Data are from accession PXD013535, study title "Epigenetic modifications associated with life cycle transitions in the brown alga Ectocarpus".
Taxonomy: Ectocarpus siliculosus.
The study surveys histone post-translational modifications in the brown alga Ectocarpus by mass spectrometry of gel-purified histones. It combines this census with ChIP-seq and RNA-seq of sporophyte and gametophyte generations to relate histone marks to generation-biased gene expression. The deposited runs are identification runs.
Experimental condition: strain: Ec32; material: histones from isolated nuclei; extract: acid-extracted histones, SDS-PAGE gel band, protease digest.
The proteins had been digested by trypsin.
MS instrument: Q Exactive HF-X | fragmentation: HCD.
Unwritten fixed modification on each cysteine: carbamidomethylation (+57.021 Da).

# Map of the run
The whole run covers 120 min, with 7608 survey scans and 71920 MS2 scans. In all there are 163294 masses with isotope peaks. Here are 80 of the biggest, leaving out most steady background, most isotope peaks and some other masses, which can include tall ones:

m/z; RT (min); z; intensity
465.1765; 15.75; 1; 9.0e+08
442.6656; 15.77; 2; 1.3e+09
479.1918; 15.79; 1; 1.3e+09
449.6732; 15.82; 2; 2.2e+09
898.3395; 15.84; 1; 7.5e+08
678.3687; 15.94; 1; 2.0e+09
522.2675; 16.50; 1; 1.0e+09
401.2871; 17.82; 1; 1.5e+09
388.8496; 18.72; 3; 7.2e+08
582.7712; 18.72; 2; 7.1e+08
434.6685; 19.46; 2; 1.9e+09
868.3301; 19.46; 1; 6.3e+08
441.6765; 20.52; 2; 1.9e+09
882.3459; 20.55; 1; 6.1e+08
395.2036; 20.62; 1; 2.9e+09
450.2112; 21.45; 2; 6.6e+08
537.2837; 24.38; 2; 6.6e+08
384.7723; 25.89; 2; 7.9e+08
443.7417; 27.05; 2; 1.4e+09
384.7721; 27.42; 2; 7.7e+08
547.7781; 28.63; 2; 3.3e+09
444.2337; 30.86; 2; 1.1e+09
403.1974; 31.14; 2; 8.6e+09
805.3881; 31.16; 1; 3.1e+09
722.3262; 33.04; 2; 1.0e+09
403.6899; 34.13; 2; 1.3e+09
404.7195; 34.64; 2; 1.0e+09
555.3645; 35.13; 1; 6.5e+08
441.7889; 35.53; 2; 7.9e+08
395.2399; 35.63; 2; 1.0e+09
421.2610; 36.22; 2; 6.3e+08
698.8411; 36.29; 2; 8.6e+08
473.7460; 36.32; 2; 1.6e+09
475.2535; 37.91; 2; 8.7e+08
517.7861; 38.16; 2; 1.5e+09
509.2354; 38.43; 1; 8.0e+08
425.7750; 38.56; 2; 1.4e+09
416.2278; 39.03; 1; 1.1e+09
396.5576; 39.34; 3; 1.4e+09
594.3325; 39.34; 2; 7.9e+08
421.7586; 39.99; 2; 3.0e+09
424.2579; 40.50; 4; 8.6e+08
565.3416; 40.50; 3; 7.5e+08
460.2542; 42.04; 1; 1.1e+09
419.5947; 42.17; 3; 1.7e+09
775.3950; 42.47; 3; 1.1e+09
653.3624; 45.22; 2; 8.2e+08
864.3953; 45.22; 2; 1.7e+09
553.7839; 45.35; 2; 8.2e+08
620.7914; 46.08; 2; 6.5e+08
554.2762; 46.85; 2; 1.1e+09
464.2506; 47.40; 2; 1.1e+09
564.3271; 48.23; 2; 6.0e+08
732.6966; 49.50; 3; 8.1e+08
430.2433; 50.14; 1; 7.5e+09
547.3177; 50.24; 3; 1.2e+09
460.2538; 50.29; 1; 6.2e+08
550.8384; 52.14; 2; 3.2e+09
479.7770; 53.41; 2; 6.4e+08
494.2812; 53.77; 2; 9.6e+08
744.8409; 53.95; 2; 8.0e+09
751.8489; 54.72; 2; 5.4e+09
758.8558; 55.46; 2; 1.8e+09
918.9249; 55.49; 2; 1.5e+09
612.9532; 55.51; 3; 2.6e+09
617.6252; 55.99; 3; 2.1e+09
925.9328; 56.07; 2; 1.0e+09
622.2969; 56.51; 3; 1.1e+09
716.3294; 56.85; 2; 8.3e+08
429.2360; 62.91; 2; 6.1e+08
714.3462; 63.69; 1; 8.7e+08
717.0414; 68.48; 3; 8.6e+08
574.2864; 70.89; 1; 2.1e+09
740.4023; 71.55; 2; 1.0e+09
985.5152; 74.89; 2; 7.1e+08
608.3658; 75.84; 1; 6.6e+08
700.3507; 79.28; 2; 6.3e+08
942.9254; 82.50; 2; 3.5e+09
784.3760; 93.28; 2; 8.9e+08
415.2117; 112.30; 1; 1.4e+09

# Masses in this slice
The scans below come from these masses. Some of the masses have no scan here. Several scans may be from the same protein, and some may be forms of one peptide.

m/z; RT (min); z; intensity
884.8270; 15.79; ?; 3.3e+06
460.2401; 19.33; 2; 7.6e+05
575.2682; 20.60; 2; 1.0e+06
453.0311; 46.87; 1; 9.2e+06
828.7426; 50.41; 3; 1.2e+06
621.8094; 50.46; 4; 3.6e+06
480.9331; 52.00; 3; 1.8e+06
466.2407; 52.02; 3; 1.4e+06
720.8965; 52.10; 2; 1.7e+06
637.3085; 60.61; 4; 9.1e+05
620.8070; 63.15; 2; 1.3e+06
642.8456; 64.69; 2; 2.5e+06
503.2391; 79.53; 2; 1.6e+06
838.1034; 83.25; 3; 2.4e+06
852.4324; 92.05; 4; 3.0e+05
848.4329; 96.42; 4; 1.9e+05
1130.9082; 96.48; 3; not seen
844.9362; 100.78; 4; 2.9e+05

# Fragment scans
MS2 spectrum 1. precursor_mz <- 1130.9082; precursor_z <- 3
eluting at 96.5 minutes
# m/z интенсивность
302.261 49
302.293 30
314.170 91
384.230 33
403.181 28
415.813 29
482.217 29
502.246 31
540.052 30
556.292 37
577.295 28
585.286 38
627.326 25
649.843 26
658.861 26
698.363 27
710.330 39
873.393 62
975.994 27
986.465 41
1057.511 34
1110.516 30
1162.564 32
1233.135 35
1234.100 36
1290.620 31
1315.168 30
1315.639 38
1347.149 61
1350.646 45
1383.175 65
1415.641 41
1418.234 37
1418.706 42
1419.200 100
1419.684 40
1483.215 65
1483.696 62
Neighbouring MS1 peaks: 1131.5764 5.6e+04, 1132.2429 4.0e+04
Annotated peaks:
658.861 → y(11)(2+)
975.994 → y(16)(2+)
1233.135 → y(22)(2+)
1290.620 → y(23)(2+)
1347.149 → y(24)(2+)
1418.234 → y(26)(2+)
314.170 → b(3)
556.292 → b(5)
627.326 → b(6)
698.363 → b(7)
649.843 → y(11)-H2O(2+)
1315.168 → y(24)-CH4SO(2+)
1415.641 → b(27)-H2O(2+)
Assignment: EALLEAALDAAEGADM(+15.99)LM(+15.99)VKPGMPYLDVIRR [0.45]; else EALLEAALDAAEGADMLM(+15.99)VKPGM(+15.99)PYLDVIRR [0.05]; else EALLEAALDAAEGADM(+15.99)LMVKPGM(+15.99)PYLDVIRR [0.05]; else anything else [0.45]
The fragments leave the site open.

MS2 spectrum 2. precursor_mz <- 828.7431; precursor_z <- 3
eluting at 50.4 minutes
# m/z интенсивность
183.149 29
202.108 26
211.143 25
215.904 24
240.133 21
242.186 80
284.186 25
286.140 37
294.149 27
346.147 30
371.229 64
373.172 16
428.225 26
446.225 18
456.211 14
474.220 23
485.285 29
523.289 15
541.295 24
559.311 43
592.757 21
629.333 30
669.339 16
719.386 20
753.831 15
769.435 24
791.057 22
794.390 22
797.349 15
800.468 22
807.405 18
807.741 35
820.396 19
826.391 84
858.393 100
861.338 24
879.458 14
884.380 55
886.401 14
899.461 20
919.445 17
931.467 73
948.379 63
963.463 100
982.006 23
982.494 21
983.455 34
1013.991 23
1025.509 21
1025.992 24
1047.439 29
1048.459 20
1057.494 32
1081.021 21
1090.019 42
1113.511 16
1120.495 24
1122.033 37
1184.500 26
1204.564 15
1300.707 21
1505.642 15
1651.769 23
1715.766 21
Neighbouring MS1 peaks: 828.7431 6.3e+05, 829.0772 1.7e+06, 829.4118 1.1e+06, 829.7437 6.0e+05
Annotated peaks:
294.149 → y(2)
861.338 → y(7)
948.379 → y(8)
1047.439 → y(9)
1184.500 → y(10)
592.757 → y(10)(2+)
1505.642 → y(13)
1715.766 → y(15)
858.393 → y(15)(2+)
963.463 → y(17)(2+)
1013.991 → y(18)(2+)
1057.494 → y(19)(2+)
1122.033 → y(20)(2+)
242.186 → b(2)
371.229 → b(3)
559.311 → b(5)
769.435 → b(7)
1300.707 → b(12)
719.386 → b(13)(2+)
797.349 → y(7)-CH4SO
884.380 → y(8)-CH4SO
983.455 → y(9)-CH4SO
1651.769 → y(15)-CH4SO
826.391 → y(15)-CH4SO(2+)
1090.019 → y(20)-CH4SO(2+)
1113.511 → y(20)-NH3(2+)
541.295 → b(5)-H2O
807.405 → prec-CH4SO(3+)
183.149 → int(PL-CO)
211.143 → int(PL)
286.140 → int(STP)
373.172 → int(VSGE)
446.225 → int(KEST)
669.339 → int(PISAYH)
807.741 → prec-CH4SO(3+)+i
Assignment: LKESTPLPISAYHVSGEYAM(+15.99)M(+15.99)K [0.99]

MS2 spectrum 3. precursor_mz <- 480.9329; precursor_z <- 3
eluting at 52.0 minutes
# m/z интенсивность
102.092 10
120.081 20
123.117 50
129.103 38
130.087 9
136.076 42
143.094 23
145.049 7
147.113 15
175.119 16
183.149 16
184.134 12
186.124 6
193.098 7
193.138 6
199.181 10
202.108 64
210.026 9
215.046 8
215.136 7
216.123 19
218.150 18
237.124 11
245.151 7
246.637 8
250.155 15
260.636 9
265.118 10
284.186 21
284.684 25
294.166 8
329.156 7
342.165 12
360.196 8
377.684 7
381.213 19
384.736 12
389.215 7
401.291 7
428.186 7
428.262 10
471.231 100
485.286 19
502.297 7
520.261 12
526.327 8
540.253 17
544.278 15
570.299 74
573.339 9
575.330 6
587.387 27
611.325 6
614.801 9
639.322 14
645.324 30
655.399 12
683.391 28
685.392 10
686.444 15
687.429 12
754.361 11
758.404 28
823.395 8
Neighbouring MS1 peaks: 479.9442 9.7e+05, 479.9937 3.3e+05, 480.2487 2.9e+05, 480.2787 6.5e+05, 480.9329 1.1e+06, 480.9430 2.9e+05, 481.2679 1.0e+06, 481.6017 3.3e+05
Annotated peaks:
147.113 → y(1)
218.150 → y(2)
381.213 → y(3)
544.278 → y(4)
645.324 → y(5)
758.404 → y(6)
471.231 → b(5)
570.299 → b(6)
129.103 → y(1)-H2O
130.087 → y(1)-NH3
136.076 → immonium Y
Assignment: RAGADVILTYYAK [0.99]
Looks chimeric with: RGDPNVIIALAGNK (3+), giving b(3) 329.156, y(4) 389.215, y(5) 502.297, b(5) 540.253, y(6) 573.339, b(6) 639.322

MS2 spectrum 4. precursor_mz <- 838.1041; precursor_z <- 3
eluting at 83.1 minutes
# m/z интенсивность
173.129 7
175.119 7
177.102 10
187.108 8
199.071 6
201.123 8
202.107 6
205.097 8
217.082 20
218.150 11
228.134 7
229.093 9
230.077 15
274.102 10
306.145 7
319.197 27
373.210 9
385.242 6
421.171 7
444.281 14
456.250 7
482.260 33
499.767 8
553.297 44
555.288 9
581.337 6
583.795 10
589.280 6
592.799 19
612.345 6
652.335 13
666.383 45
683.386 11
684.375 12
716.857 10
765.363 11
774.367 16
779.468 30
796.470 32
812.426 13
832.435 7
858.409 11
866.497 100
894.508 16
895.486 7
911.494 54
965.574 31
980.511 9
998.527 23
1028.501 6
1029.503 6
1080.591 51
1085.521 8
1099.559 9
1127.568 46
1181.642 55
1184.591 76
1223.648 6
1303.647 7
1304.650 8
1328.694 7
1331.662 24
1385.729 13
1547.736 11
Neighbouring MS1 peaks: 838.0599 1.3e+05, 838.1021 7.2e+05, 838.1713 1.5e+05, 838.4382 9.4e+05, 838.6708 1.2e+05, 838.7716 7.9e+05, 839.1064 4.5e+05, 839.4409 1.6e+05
Annotated peaks:
218.150 → y(2)
319.197 → y(3)
482.260 → y(4)
553.297 → y(5)
666.383 → y(6)
779.468 → y(7)
866.497 → y(8)
965.574 → y(9)
1080.591 → y(10)
1181.642 → y(11)
1385.729 → y(13)
228.134 → b(3)
612.345 → b(6)
683.386 → b(7)
796.470 → b(8)
911.494 → b(9)
456.250 → b(9)(2+)
998.527 → b(10)
499.767 → b(10)(2+)
1127.568 → b(11)
1184.591 → b(12)
592.799 → b(12)(2+)
1331.662 → b(13)
716.857 → b(14)(2+)
1547.736 → b(15)
774.367 → b(15)(2+)
980.511 → b(19)(2+)
201.123 → y(2)-NH3
555.288 → b(11)-H2O(2+)
583.795 → b(12)-H2O(2+)
765.363 → b(15)-H2O(2+)
858.409 → b(17)-H2O(2+)
177.102 → int(GF-CO)
187.108 → int(VS)
199.071 → int(SE-H2O)
205.097 → int(GF)
217.082 → int(SE)
274.102 → int(SEG)
306.145 → int(GFT)
385.242 → int(SILA)
421.171 → int(SEGF)
Assignment: VGAIRDALDSEGFTDVSILAYTAK [0.99]

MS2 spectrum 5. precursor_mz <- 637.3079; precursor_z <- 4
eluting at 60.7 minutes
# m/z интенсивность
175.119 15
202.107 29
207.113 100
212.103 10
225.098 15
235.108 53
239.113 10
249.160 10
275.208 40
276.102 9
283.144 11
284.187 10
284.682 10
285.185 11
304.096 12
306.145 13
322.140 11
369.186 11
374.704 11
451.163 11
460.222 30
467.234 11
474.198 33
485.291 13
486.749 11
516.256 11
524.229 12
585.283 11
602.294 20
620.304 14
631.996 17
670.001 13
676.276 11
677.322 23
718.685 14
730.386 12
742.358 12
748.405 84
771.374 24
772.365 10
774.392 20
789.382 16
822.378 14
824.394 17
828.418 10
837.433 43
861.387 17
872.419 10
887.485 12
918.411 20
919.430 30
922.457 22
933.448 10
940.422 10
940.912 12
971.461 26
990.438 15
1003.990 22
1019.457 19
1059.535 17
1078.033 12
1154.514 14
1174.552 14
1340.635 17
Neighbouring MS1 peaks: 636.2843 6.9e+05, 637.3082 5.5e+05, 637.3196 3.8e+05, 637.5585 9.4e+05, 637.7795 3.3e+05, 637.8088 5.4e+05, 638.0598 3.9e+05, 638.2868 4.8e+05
Annotated peaks:
275.208 → y(2)
748.405 → y(7)
374.704 → y(7)(2+)
486.749 → y(9)(2+)
922.457 → y(17)(2+)
1003.990 → y(18)(2+)
718.685 → y(19)(3+)
742.358 → y(20)(3+)
771.374 → y(21)(3+)
235.108 → b(2)
322.140 → b(3)
730.386 → y(7)-H2O
822.378 → b(15)-H2O(2+)
207.113 → a(2)
306.145 → int(SAF)
474.198 → int(PGFGD)
516.256 → int(PFRD)
602.294 → int(PGFGDK)
Assignment: YASAFYGPFRDALDSHPGFGDKK [0.90]

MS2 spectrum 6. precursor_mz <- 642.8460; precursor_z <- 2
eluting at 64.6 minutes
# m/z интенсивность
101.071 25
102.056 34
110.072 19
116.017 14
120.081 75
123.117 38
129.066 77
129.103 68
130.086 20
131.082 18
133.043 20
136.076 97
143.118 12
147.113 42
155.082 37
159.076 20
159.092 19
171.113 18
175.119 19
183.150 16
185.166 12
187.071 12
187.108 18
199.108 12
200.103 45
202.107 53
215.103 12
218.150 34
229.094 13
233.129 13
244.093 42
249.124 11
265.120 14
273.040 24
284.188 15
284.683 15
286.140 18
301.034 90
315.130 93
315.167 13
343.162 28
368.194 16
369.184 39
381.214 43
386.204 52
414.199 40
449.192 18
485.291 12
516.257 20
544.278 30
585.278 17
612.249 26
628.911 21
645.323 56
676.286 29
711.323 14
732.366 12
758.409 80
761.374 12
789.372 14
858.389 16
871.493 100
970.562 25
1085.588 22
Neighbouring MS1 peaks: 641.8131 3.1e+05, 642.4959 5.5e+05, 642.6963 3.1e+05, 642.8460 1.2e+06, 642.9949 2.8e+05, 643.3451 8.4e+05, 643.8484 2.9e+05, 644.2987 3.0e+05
Relative to scan 3, this peptide measures about 156.10 Da lighter. Recurring here: that scan's y(1), y(2), y(3), y(4), y(5) and y(6). Moved by the same mass: that scan's b(5) to 315.130 (b(4) here), b(6) to 414.199 (b(5) here).
Annotated peaks:
147.113 → y(1)
218.150 → y(2)
381.214 → y(3)
544.278 → y(4)
645.323 → y(5)
758.409 → y(6)
871.493 → y(7)
970.562 → y(8)
1085.588 → y(9)
129.066 → b(2)
200.103 → b(3)
315.130 → b(4)
414.199 → b(5)
129.103 → y(1)-H2O
130.086 → y(1)-NH3
101.071 → a(2)
386.204 → a(5)
159.076 → int(AD-CO)
187.071 → int(AD)
187.108 → int(DV-CO)
215.103 → int(DV)
244.093 → int(GAD)
265.120 → int(TY)
286.140 → int(ADV)
343.162 → int(GADV)
136.076 → immonium Y
Assignment: AGADVILTYYAK [0.99]

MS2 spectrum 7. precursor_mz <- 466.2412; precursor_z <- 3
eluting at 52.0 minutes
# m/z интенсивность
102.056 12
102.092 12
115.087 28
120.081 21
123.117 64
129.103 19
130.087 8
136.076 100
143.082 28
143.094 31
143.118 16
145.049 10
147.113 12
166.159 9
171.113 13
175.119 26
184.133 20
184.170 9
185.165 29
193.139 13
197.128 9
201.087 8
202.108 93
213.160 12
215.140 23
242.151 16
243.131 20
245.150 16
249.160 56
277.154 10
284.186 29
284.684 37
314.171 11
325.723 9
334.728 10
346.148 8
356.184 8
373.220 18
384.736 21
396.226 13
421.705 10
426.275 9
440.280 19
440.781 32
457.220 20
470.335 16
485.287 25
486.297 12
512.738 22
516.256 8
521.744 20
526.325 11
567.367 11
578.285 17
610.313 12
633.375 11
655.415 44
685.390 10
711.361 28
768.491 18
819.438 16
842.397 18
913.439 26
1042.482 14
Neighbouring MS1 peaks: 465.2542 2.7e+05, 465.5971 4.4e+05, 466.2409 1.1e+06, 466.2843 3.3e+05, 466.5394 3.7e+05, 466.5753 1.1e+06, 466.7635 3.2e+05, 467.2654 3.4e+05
Annotated peaks:
175.119 → y(1)
610.313 → y(4)
711.361 → y(5)
356.184 → y(5)(2+)
842.397 → y(6)
421.705 → y(6)(2+)
913.439 → y(7)
457.220 → y(7)(2+)
1042.482 → y(8)
521.744 → y(8)(2+)
578.285 → y(9)(2+)
143.082 → b(2)
242.151 → b(3)
512.738 → y(8)-H2O(2+)
115.087 → a(2)
314.171 → int(LEA)
102.056 → immonium E
120.081 → immonium F
Assignment: AAVLEAMTCFKR [0.99]

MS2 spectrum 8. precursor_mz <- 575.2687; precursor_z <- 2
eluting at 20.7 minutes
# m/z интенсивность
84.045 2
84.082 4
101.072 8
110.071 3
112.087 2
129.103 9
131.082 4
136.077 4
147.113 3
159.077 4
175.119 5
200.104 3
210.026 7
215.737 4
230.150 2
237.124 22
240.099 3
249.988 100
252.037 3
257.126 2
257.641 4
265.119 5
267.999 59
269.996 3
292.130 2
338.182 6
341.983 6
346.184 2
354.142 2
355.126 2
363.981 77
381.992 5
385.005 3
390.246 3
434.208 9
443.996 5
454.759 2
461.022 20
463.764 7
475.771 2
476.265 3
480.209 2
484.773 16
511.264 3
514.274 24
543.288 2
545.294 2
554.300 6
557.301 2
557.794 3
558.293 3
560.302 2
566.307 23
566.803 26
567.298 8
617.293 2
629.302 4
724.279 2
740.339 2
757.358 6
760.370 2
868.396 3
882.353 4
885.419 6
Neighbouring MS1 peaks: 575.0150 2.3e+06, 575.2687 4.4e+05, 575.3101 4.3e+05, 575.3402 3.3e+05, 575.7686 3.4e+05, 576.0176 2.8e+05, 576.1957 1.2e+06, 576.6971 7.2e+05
Annotated peaks:
175.119 → y(1)
346.184 → y(3)
514.274 → y(5)
257.641 → y(5)(2+)
629.302 → y(6)
757.358 → y(7)
885.419 → y(8)
265.119 → b(2)
740.339 → y(7)-NH3
868.396 → y(8)-NH3
434.208 → y(8)-H2O(2+)
237.124 → a(2)
84.045 → immonium Q-NH3
101.072 → immonium Q
112.087 → immonium R-NH3
136.077 → immonium Y
Assignment: TYQQDPANGR [0.99]

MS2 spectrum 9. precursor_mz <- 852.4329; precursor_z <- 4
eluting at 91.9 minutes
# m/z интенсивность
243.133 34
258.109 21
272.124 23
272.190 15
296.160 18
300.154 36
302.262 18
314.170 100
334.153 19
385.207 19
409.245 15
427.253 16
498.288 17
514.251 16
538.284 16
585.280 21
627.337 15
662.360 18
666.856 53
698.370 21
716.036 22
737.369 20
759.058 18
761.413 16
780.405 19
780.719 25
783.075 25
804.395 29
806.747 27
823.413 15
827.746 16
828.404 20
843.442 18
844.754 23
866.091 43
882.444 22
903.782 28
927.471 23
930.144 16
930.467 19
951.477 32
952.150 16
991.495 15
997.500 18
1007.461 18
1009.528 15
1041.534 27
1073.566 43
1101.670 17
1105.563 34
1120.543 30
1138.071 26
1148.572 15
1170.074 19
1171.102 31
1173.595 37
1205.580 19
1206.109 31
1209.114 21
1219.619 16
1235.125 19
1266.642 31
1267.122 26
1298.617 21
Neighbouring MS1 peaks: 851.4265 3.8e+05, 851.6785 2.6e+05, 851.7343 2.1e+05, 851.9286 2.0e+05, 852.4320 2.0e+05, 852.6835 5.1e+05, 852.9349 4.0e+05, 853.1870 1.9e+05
Annotated peaks:
272.190 → y(4)(2+)
666.856 → y(11)(2+)
1041.534 → y(17)(2+)
1105.563 → y(19)(2+)
737.369 → y(19)(3+)
1170.074 → y(20)(2+)
780.405 → y(20)(3+)
1205.580 → y(21)(2+)
827.746 → y(22)(3+)
1298.617 → y(23)(2+)
866.091 → y(23)(3+)
903.782 → y(24)(3+)
927.471 → y(25)(3+)
314.170 → b(3)
427.253 → b(4)
627.337 → b(6)
698.370 → b(7)
997.500 → b(10)
1009.528 → y(17)-CH4SO(2+)
1173.595 → y(21)-CH4SO(2+)
296.160 → b(3)-H2O
409.245 → b(4)-H2O
538.284 → b(5)-H2O
258.109 → int(DAA)
272.124 → int(EAA)
300.154 → int(ALD)
385.207 → int(LEAA)
Assignment: EALLEAALDAAEGADMLM(+31.99)VKPGM(+15.99)PYLDVIRR [0.20]; else EALLEAALDAAEGADM(+31.99)LMVKPGM(+15.99)PYLDVIRR [0.15]; else anything else [0.65]
The fragments leave the site open.

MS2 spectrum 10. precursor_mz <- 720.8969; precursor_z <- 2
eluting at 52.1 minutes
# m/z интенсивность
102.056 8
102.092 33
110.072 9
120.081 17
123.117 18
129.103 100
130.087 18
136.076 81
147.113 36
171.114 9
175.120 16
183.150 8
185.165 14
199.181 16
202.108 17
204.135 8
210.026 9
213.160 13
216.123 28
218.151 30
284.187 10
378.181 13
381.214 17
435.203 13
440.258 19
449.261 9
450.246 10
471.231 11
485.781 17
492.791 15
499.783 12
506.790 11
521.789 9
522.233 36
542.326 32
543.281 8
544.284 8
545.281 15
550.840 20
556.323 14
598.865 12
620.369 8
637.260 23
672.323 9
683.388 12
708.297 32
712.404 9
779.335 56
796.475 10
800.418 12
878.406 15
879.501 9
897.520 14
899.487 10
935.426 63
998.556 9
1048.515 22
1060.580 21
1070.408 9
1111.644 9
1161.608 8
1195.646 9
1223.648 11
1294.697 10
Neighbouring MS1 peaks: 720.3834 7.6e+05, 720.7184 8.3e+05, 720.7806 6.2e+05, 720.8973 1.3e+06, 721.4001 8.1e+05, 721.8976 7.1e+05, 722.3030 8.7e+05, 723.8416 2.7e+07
Same neutral mass as scan 3, in a different charge state and at about the same time. The peaks in common include that scan's b(5), y(1), y(2), y(3) and y(4).
Annotated peaks:
147.113 → y(1)
218.151 → y(2)
381.214 → y(3)
544.284 → y(4)
485.781 → y(8)(2+)
471.231 → b(5)
683.388 → b(7)
796.475 → b(8)
897.520 → b(9)
449.261 → b(9)(2+)
1060.580 → b(10)
1223.648 → b(11)
1294.697 → b(12)
129.103 → y(1)-H2O
130.087 → y(1)-NH3
1195.646 → y(11)-H2O
879.501 → b(9)-H2O
440.258 → b(9)-H2O(2+)
521.789 → b(10)-H2O(2+)
136.076 → immonium Y
Assignment: RAGADVILTYYAK [0.99]

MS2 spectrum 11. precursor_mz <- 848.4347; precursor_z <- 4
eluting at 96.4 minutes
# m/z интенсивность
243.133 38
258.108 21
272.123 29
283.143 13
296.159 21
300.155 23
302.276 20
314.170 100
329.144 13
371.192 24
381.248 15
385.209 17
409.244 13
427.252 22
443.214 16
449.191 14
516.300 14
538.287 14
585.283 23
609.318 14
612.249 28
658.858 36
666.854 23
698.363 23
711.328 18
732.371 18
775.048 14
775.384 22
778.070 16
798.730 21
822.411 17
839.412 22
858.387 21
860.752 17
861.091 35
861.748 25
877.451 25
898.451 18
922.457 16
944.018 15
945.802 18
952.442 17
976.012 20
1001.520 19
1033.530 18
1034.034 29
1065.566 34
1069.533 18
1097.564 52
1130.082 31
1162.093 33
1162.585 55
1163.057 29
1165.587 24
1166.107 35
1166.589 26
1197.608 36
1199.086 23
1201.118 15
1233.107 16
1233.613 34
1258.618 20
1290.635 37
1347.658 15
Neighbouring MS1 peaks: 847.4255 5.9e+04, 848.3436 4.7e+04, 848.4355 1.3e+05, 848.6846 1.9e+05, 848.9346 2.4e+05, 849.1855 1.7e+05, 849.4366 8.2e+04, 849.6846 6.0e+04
Annotated peaks:
516.300 → y(8)(2+)
658.858 → y(11)(2+)
976.012 → y(16)(2+)
1033.530 → y(17)(2+)
1097.564 → y(19)(2+)
1162.093 → y(20)(2+)
775.048 → y(20)(3+)
798.730 → y(21)(3+)
1233.107 → y(22)(2+)
822.411 → y(22)(3+)
1290.635 → y(23)(2+)
860.752 → y(23)(3+)
898.451 → y(24)(3+)
945.802 → y(26)(3+)
314.170 → b(3)
427.252 → b(4)
698.363 → b(7)
1197.608 → b(12)
944.018 → y(16)-CH4SO(2+)
1130.082 → y(20)-CH4SO(2+)
1201.118 → y(22)-CH4SO(2+)
296.159 → b(3)-H2O
409.244 → b(4)-H2O
538.287 → b(5)-H2O
609.318 → b(6)-H2O
258.108 → int(DAA)
272.123 → int(EAA)
300.155 → int(ALD)
329.144 → int(AAEG)
371.192 → int(AALD)
385.209 → int(LEAA)
775.384 → y(20)(3+)+i
861.091 → y(23)(3+)+i
1034.034 → y(17)(2+)+i
1162.585 → y(20)(2+)+i
1233.613 → y(22)(2+)+i
Assignment: EALLEAALDAAEGADM(+15.99)LM(+15.99)VKPGMPYLDVIRR [0.55]; else EALLEAALDAAEGADMLM(+15.99)VKPGM(+15.99)PYLDVIRR [0.20]; else EALLEAALDAAEGADM(+15.99)LMVKPGM(+15.99)PYLDVIRR [0.10]
The fragments leave the site open.

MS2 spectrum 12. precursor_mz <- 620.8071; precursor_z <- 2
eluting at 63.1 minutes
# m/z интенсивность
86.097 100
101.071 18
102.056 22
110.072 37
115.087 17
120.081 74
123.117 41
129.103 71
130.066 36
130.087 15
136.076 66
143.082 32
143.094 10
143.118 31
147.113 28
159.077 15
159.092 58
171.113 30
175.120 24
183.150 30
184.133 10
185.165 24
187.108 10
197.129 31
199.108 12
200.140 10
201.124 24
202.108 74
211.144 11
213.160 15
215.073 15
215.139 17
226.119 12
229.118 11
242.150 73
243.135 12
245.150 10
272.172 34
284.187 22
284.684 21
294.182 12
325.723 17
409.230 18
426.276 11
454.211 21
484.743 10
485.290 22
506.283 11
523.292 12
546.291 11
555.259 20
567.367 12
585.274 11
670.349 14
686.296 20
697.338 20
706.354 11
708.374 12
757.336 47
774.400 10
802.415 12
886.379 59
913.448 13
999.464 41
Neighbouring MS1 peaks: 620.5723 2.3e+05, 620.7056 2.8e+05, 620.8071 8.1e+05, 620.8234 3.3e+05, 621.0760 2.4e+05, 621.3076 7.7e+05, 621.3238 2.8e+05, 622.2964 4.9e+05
Relative to scan 7, the neutral mass is about 156.10 Da lighter. Shared peaks include that scan's b(2) and b(3). Moved by the same mass: that scan's y(4) to 454.211 (y(3) here), y(5) to 555.259 (y(4) here), y(6) to 686.296 (y(5) here), y(7) to 757.336 (y(6) here), y(8) to 886.379 (y(7) here).
Annotated peaks:
147.113 → y(1)
294.182 → y(2)
454.211 → y(3)
555.259 → y(4)
686.296 → y(5)
757.336 → y(6)
886.379 → y(7)
999.464 → y(8)
143.082 → b(2)
242.150 → b(3)
129.103 → y(1)-H2O
130.087 → y(1)-NH3
115.087 → a(2)
86.097 → immonium L/I
102.056 → immonium E
120.081 → immonium F
Assignment: AAVLEAMTCFK [0.99]

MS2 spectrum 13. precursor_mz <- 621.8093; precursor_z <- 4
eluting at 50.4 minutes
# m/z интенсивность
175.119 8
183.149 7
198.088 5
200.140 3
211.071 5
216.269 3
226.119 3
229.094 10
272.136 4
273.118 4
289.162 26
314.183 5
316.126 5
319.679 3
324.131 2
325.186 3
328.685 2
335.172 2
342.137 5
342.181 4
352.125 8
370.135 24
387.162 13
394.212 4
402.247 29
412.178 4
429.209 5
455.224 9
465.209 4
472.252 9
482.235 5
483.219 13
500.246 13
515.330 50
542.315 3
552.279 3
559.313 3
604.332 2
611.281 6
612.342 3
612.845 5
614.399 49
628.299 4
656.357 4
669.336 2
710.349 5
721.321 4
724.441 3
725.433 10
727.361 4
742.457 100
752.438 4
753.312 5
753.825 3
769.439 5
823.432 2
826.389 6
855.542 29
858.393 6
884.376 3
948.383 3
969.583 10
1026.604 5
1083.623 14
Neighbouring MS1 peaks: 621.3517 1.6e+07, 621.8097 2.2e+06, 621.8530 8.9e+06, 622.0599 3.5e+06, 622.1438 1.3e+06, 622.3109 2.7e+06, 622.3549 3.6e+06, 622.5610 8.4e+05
The same neutral mass as scan 2, in a different charge state and at about the same time. Shared peaks include that scan's b(5), b(7), y(8) and y(15)(2+).
Annotated peaks:
948.383 → y(8)
753.312 → y(13)(2+)
858.393 → y(15)(2+)
559.313 → b(5)
656.357 → b(6)
328.685 → b(6)(2+)
769.439 → b(7)
721.321 → y(13)-CH4SO(2+)
826.389 → y(15)-CH4SO(2+)
319.679 → b(6)-H2O(2+)
Assignment: LKESTPLPISAYHVSGEYAM(+15.99)M(+15.99)K [0.60]; else anything else [0.40]
Looks chimeric with: ASGGNIQVLINR (2+), giving y(1) 175.119, b(4) 273.118, y(2) 289.162, b(5) 387.162, y(3) 402.247, b(6) 500.246, y(4) 515.330, y(5) 614.399, y(6) 742.457, y(7) 855.542, y(8) 969.583, y(9) 1026.604, y(10) 1083.623

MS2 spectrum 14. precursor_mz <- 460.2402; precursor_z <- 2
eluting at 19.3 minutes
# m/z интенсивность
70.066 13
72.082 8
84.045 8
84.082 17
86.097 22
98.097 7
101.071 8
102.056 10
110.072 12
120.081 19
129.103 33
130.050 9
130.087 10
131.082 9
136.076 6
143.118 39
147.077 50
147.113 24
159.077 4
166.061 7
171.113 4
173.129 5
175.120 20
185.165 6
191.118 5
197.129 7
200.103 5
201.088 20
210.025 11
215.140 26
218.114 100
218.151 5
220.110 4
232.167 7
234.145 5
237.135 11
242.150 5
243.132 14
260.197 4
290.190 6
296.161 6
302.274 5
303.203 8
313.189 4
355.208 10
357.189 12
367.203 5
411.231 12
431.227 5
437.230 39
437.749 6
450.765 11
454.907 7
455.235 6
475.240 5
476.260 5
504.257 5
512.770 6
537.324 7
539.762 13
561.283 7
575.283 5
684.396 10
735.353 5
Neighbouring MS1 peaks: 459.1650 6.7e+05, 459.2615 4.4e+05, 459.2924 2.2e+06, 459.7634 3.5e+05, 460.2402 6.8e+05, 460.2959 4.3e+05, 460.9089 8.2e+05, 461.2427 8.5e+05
Annotated peaks: none
Assignment: unknown

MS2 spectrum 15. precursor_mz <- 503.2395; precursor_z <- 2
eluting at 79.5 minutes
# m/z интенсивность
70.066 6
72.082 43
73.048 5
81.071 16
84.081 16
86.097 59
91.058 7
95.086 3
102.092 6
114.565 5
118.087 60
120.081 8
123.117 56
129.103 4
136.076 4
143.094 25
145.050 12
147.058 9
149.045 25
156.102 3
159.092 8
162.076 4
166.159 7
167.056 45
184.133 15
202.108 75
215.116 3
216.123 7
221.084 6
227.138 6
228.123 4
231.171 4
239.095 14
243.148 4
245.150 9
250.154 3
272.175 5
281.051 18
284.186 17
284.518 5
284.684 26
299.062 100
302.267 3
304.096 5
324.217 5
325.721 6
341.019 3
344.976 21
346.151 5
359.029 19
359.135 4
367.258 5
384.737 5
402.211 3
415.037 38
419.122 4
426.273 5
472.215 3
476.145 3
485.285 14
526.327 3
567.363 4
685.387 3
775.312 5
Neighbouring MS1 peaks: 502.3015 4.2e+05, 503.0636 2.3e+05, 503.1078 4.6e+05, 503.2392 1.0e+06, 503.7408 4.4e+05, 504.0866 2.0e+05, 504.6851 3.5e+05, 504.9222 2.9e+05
Annotated peaks: none
Assignment: unidentified

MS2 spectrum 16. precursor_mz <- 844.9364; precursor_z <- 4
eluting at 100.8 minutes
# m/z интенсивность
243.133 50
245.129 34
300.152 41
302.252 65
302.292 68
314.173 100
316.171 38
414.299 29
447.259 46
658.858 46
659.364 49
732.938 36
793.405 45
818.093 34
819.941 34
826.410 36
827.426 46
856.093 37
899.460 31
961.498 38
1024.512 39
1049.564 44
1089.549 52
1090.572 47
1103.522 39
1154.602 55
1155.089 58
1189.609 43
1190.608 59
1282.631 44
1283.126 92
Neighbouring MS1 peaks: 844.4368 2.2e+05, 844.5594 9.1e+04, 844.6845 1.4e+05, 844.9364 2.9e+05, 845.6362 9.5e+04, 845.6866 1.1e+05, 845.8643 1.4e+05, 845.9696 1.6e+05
Annotated peaks:
658.858 → y(11)(2+)
1089.549 → y(19)(2+)
1189.609 → y(21)(2+)
793.405 → y(21)(3+)
1282.631 → y(23)(2+)
314.173 → b(3)
659.364 → y(11)(2+)+i
1283.126 → y(23)(2+)+i
Assignment: EALLEAALDAAEGADMLM(+15.99)VKPGMPYLDVIRR at M+2 [0.30]; else EALLEAALDAAEGADM(+15.99)LMVKPGMPYLDVIRR at M+2 [0.25]; else anything else [0.45]
The fragments leave the site open.

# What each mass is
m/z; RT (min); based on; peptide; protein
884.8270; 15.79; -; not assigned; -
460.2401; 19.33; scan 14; not assigned; -
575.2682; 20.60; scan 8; TYQQDPANGR; ALAD
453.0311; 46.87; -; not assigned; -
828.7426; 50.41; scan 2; LKESTPLPISAYHVSGEYAM(+15.99)M(+15.99)K; ALAD
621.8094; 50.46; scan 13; LKESTPLPISAYHVSGEYAM(+15.99)M(+15.99)K (uncertain); ALAD, if the peptide is right
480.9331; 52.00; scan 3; RAGADVILTYYAK; ALAD
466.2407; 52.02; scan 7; AAVLEAMTCFKR; ALAD
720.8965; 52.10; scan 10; RAGADVILTYYAK; ALAD
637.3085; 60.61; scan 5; YASAFYGPFRDALDSHPGFGDKK; ALAD
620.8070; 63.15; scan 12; AAVLEAMTCFK; ALAD
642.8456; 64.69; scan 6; AGADVILTYYAK; ALAD
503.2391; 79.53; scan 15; not assigned; -
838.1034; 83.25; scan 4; VGAIRDALDSEGFTDVSILAYTAK; ALAD
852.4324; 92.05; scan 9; EALLEAALDAAEGADMLM(+31.99)VKPGM(+15.99)PYLDVIRR (only a guess); ALAD, if the peptide is right
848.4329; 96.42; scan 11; EALLEAALDAAEGADM(+15.99)LM(+15.99)VKPGMPYLDVIRR (site uncertain); ALAD
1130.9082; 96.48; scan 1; EALLEAALDAAEGADM(+15.99)LM(+15.99)VKPGMPYLDVIRR (only a guess); ALAD, if the peptide is right
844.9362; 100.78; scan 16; EALLEAALDAAEGADMLM(+15.99)VKPGMPYLDVIRR at M+2 (only a guess); ALAD, if the peptide is right

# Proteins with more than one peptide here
- Scans 2, 3, 4, 5, 6, 7, 8, 10, 11 and 12: 9 peptides of Delta-aminolevulinic acid dehydratase (ALAD, D8LEC7). These scans cover residues 256-365 and 377-400 of its 412 residues. Scans 1, 9, 13 and 16 may belong here too.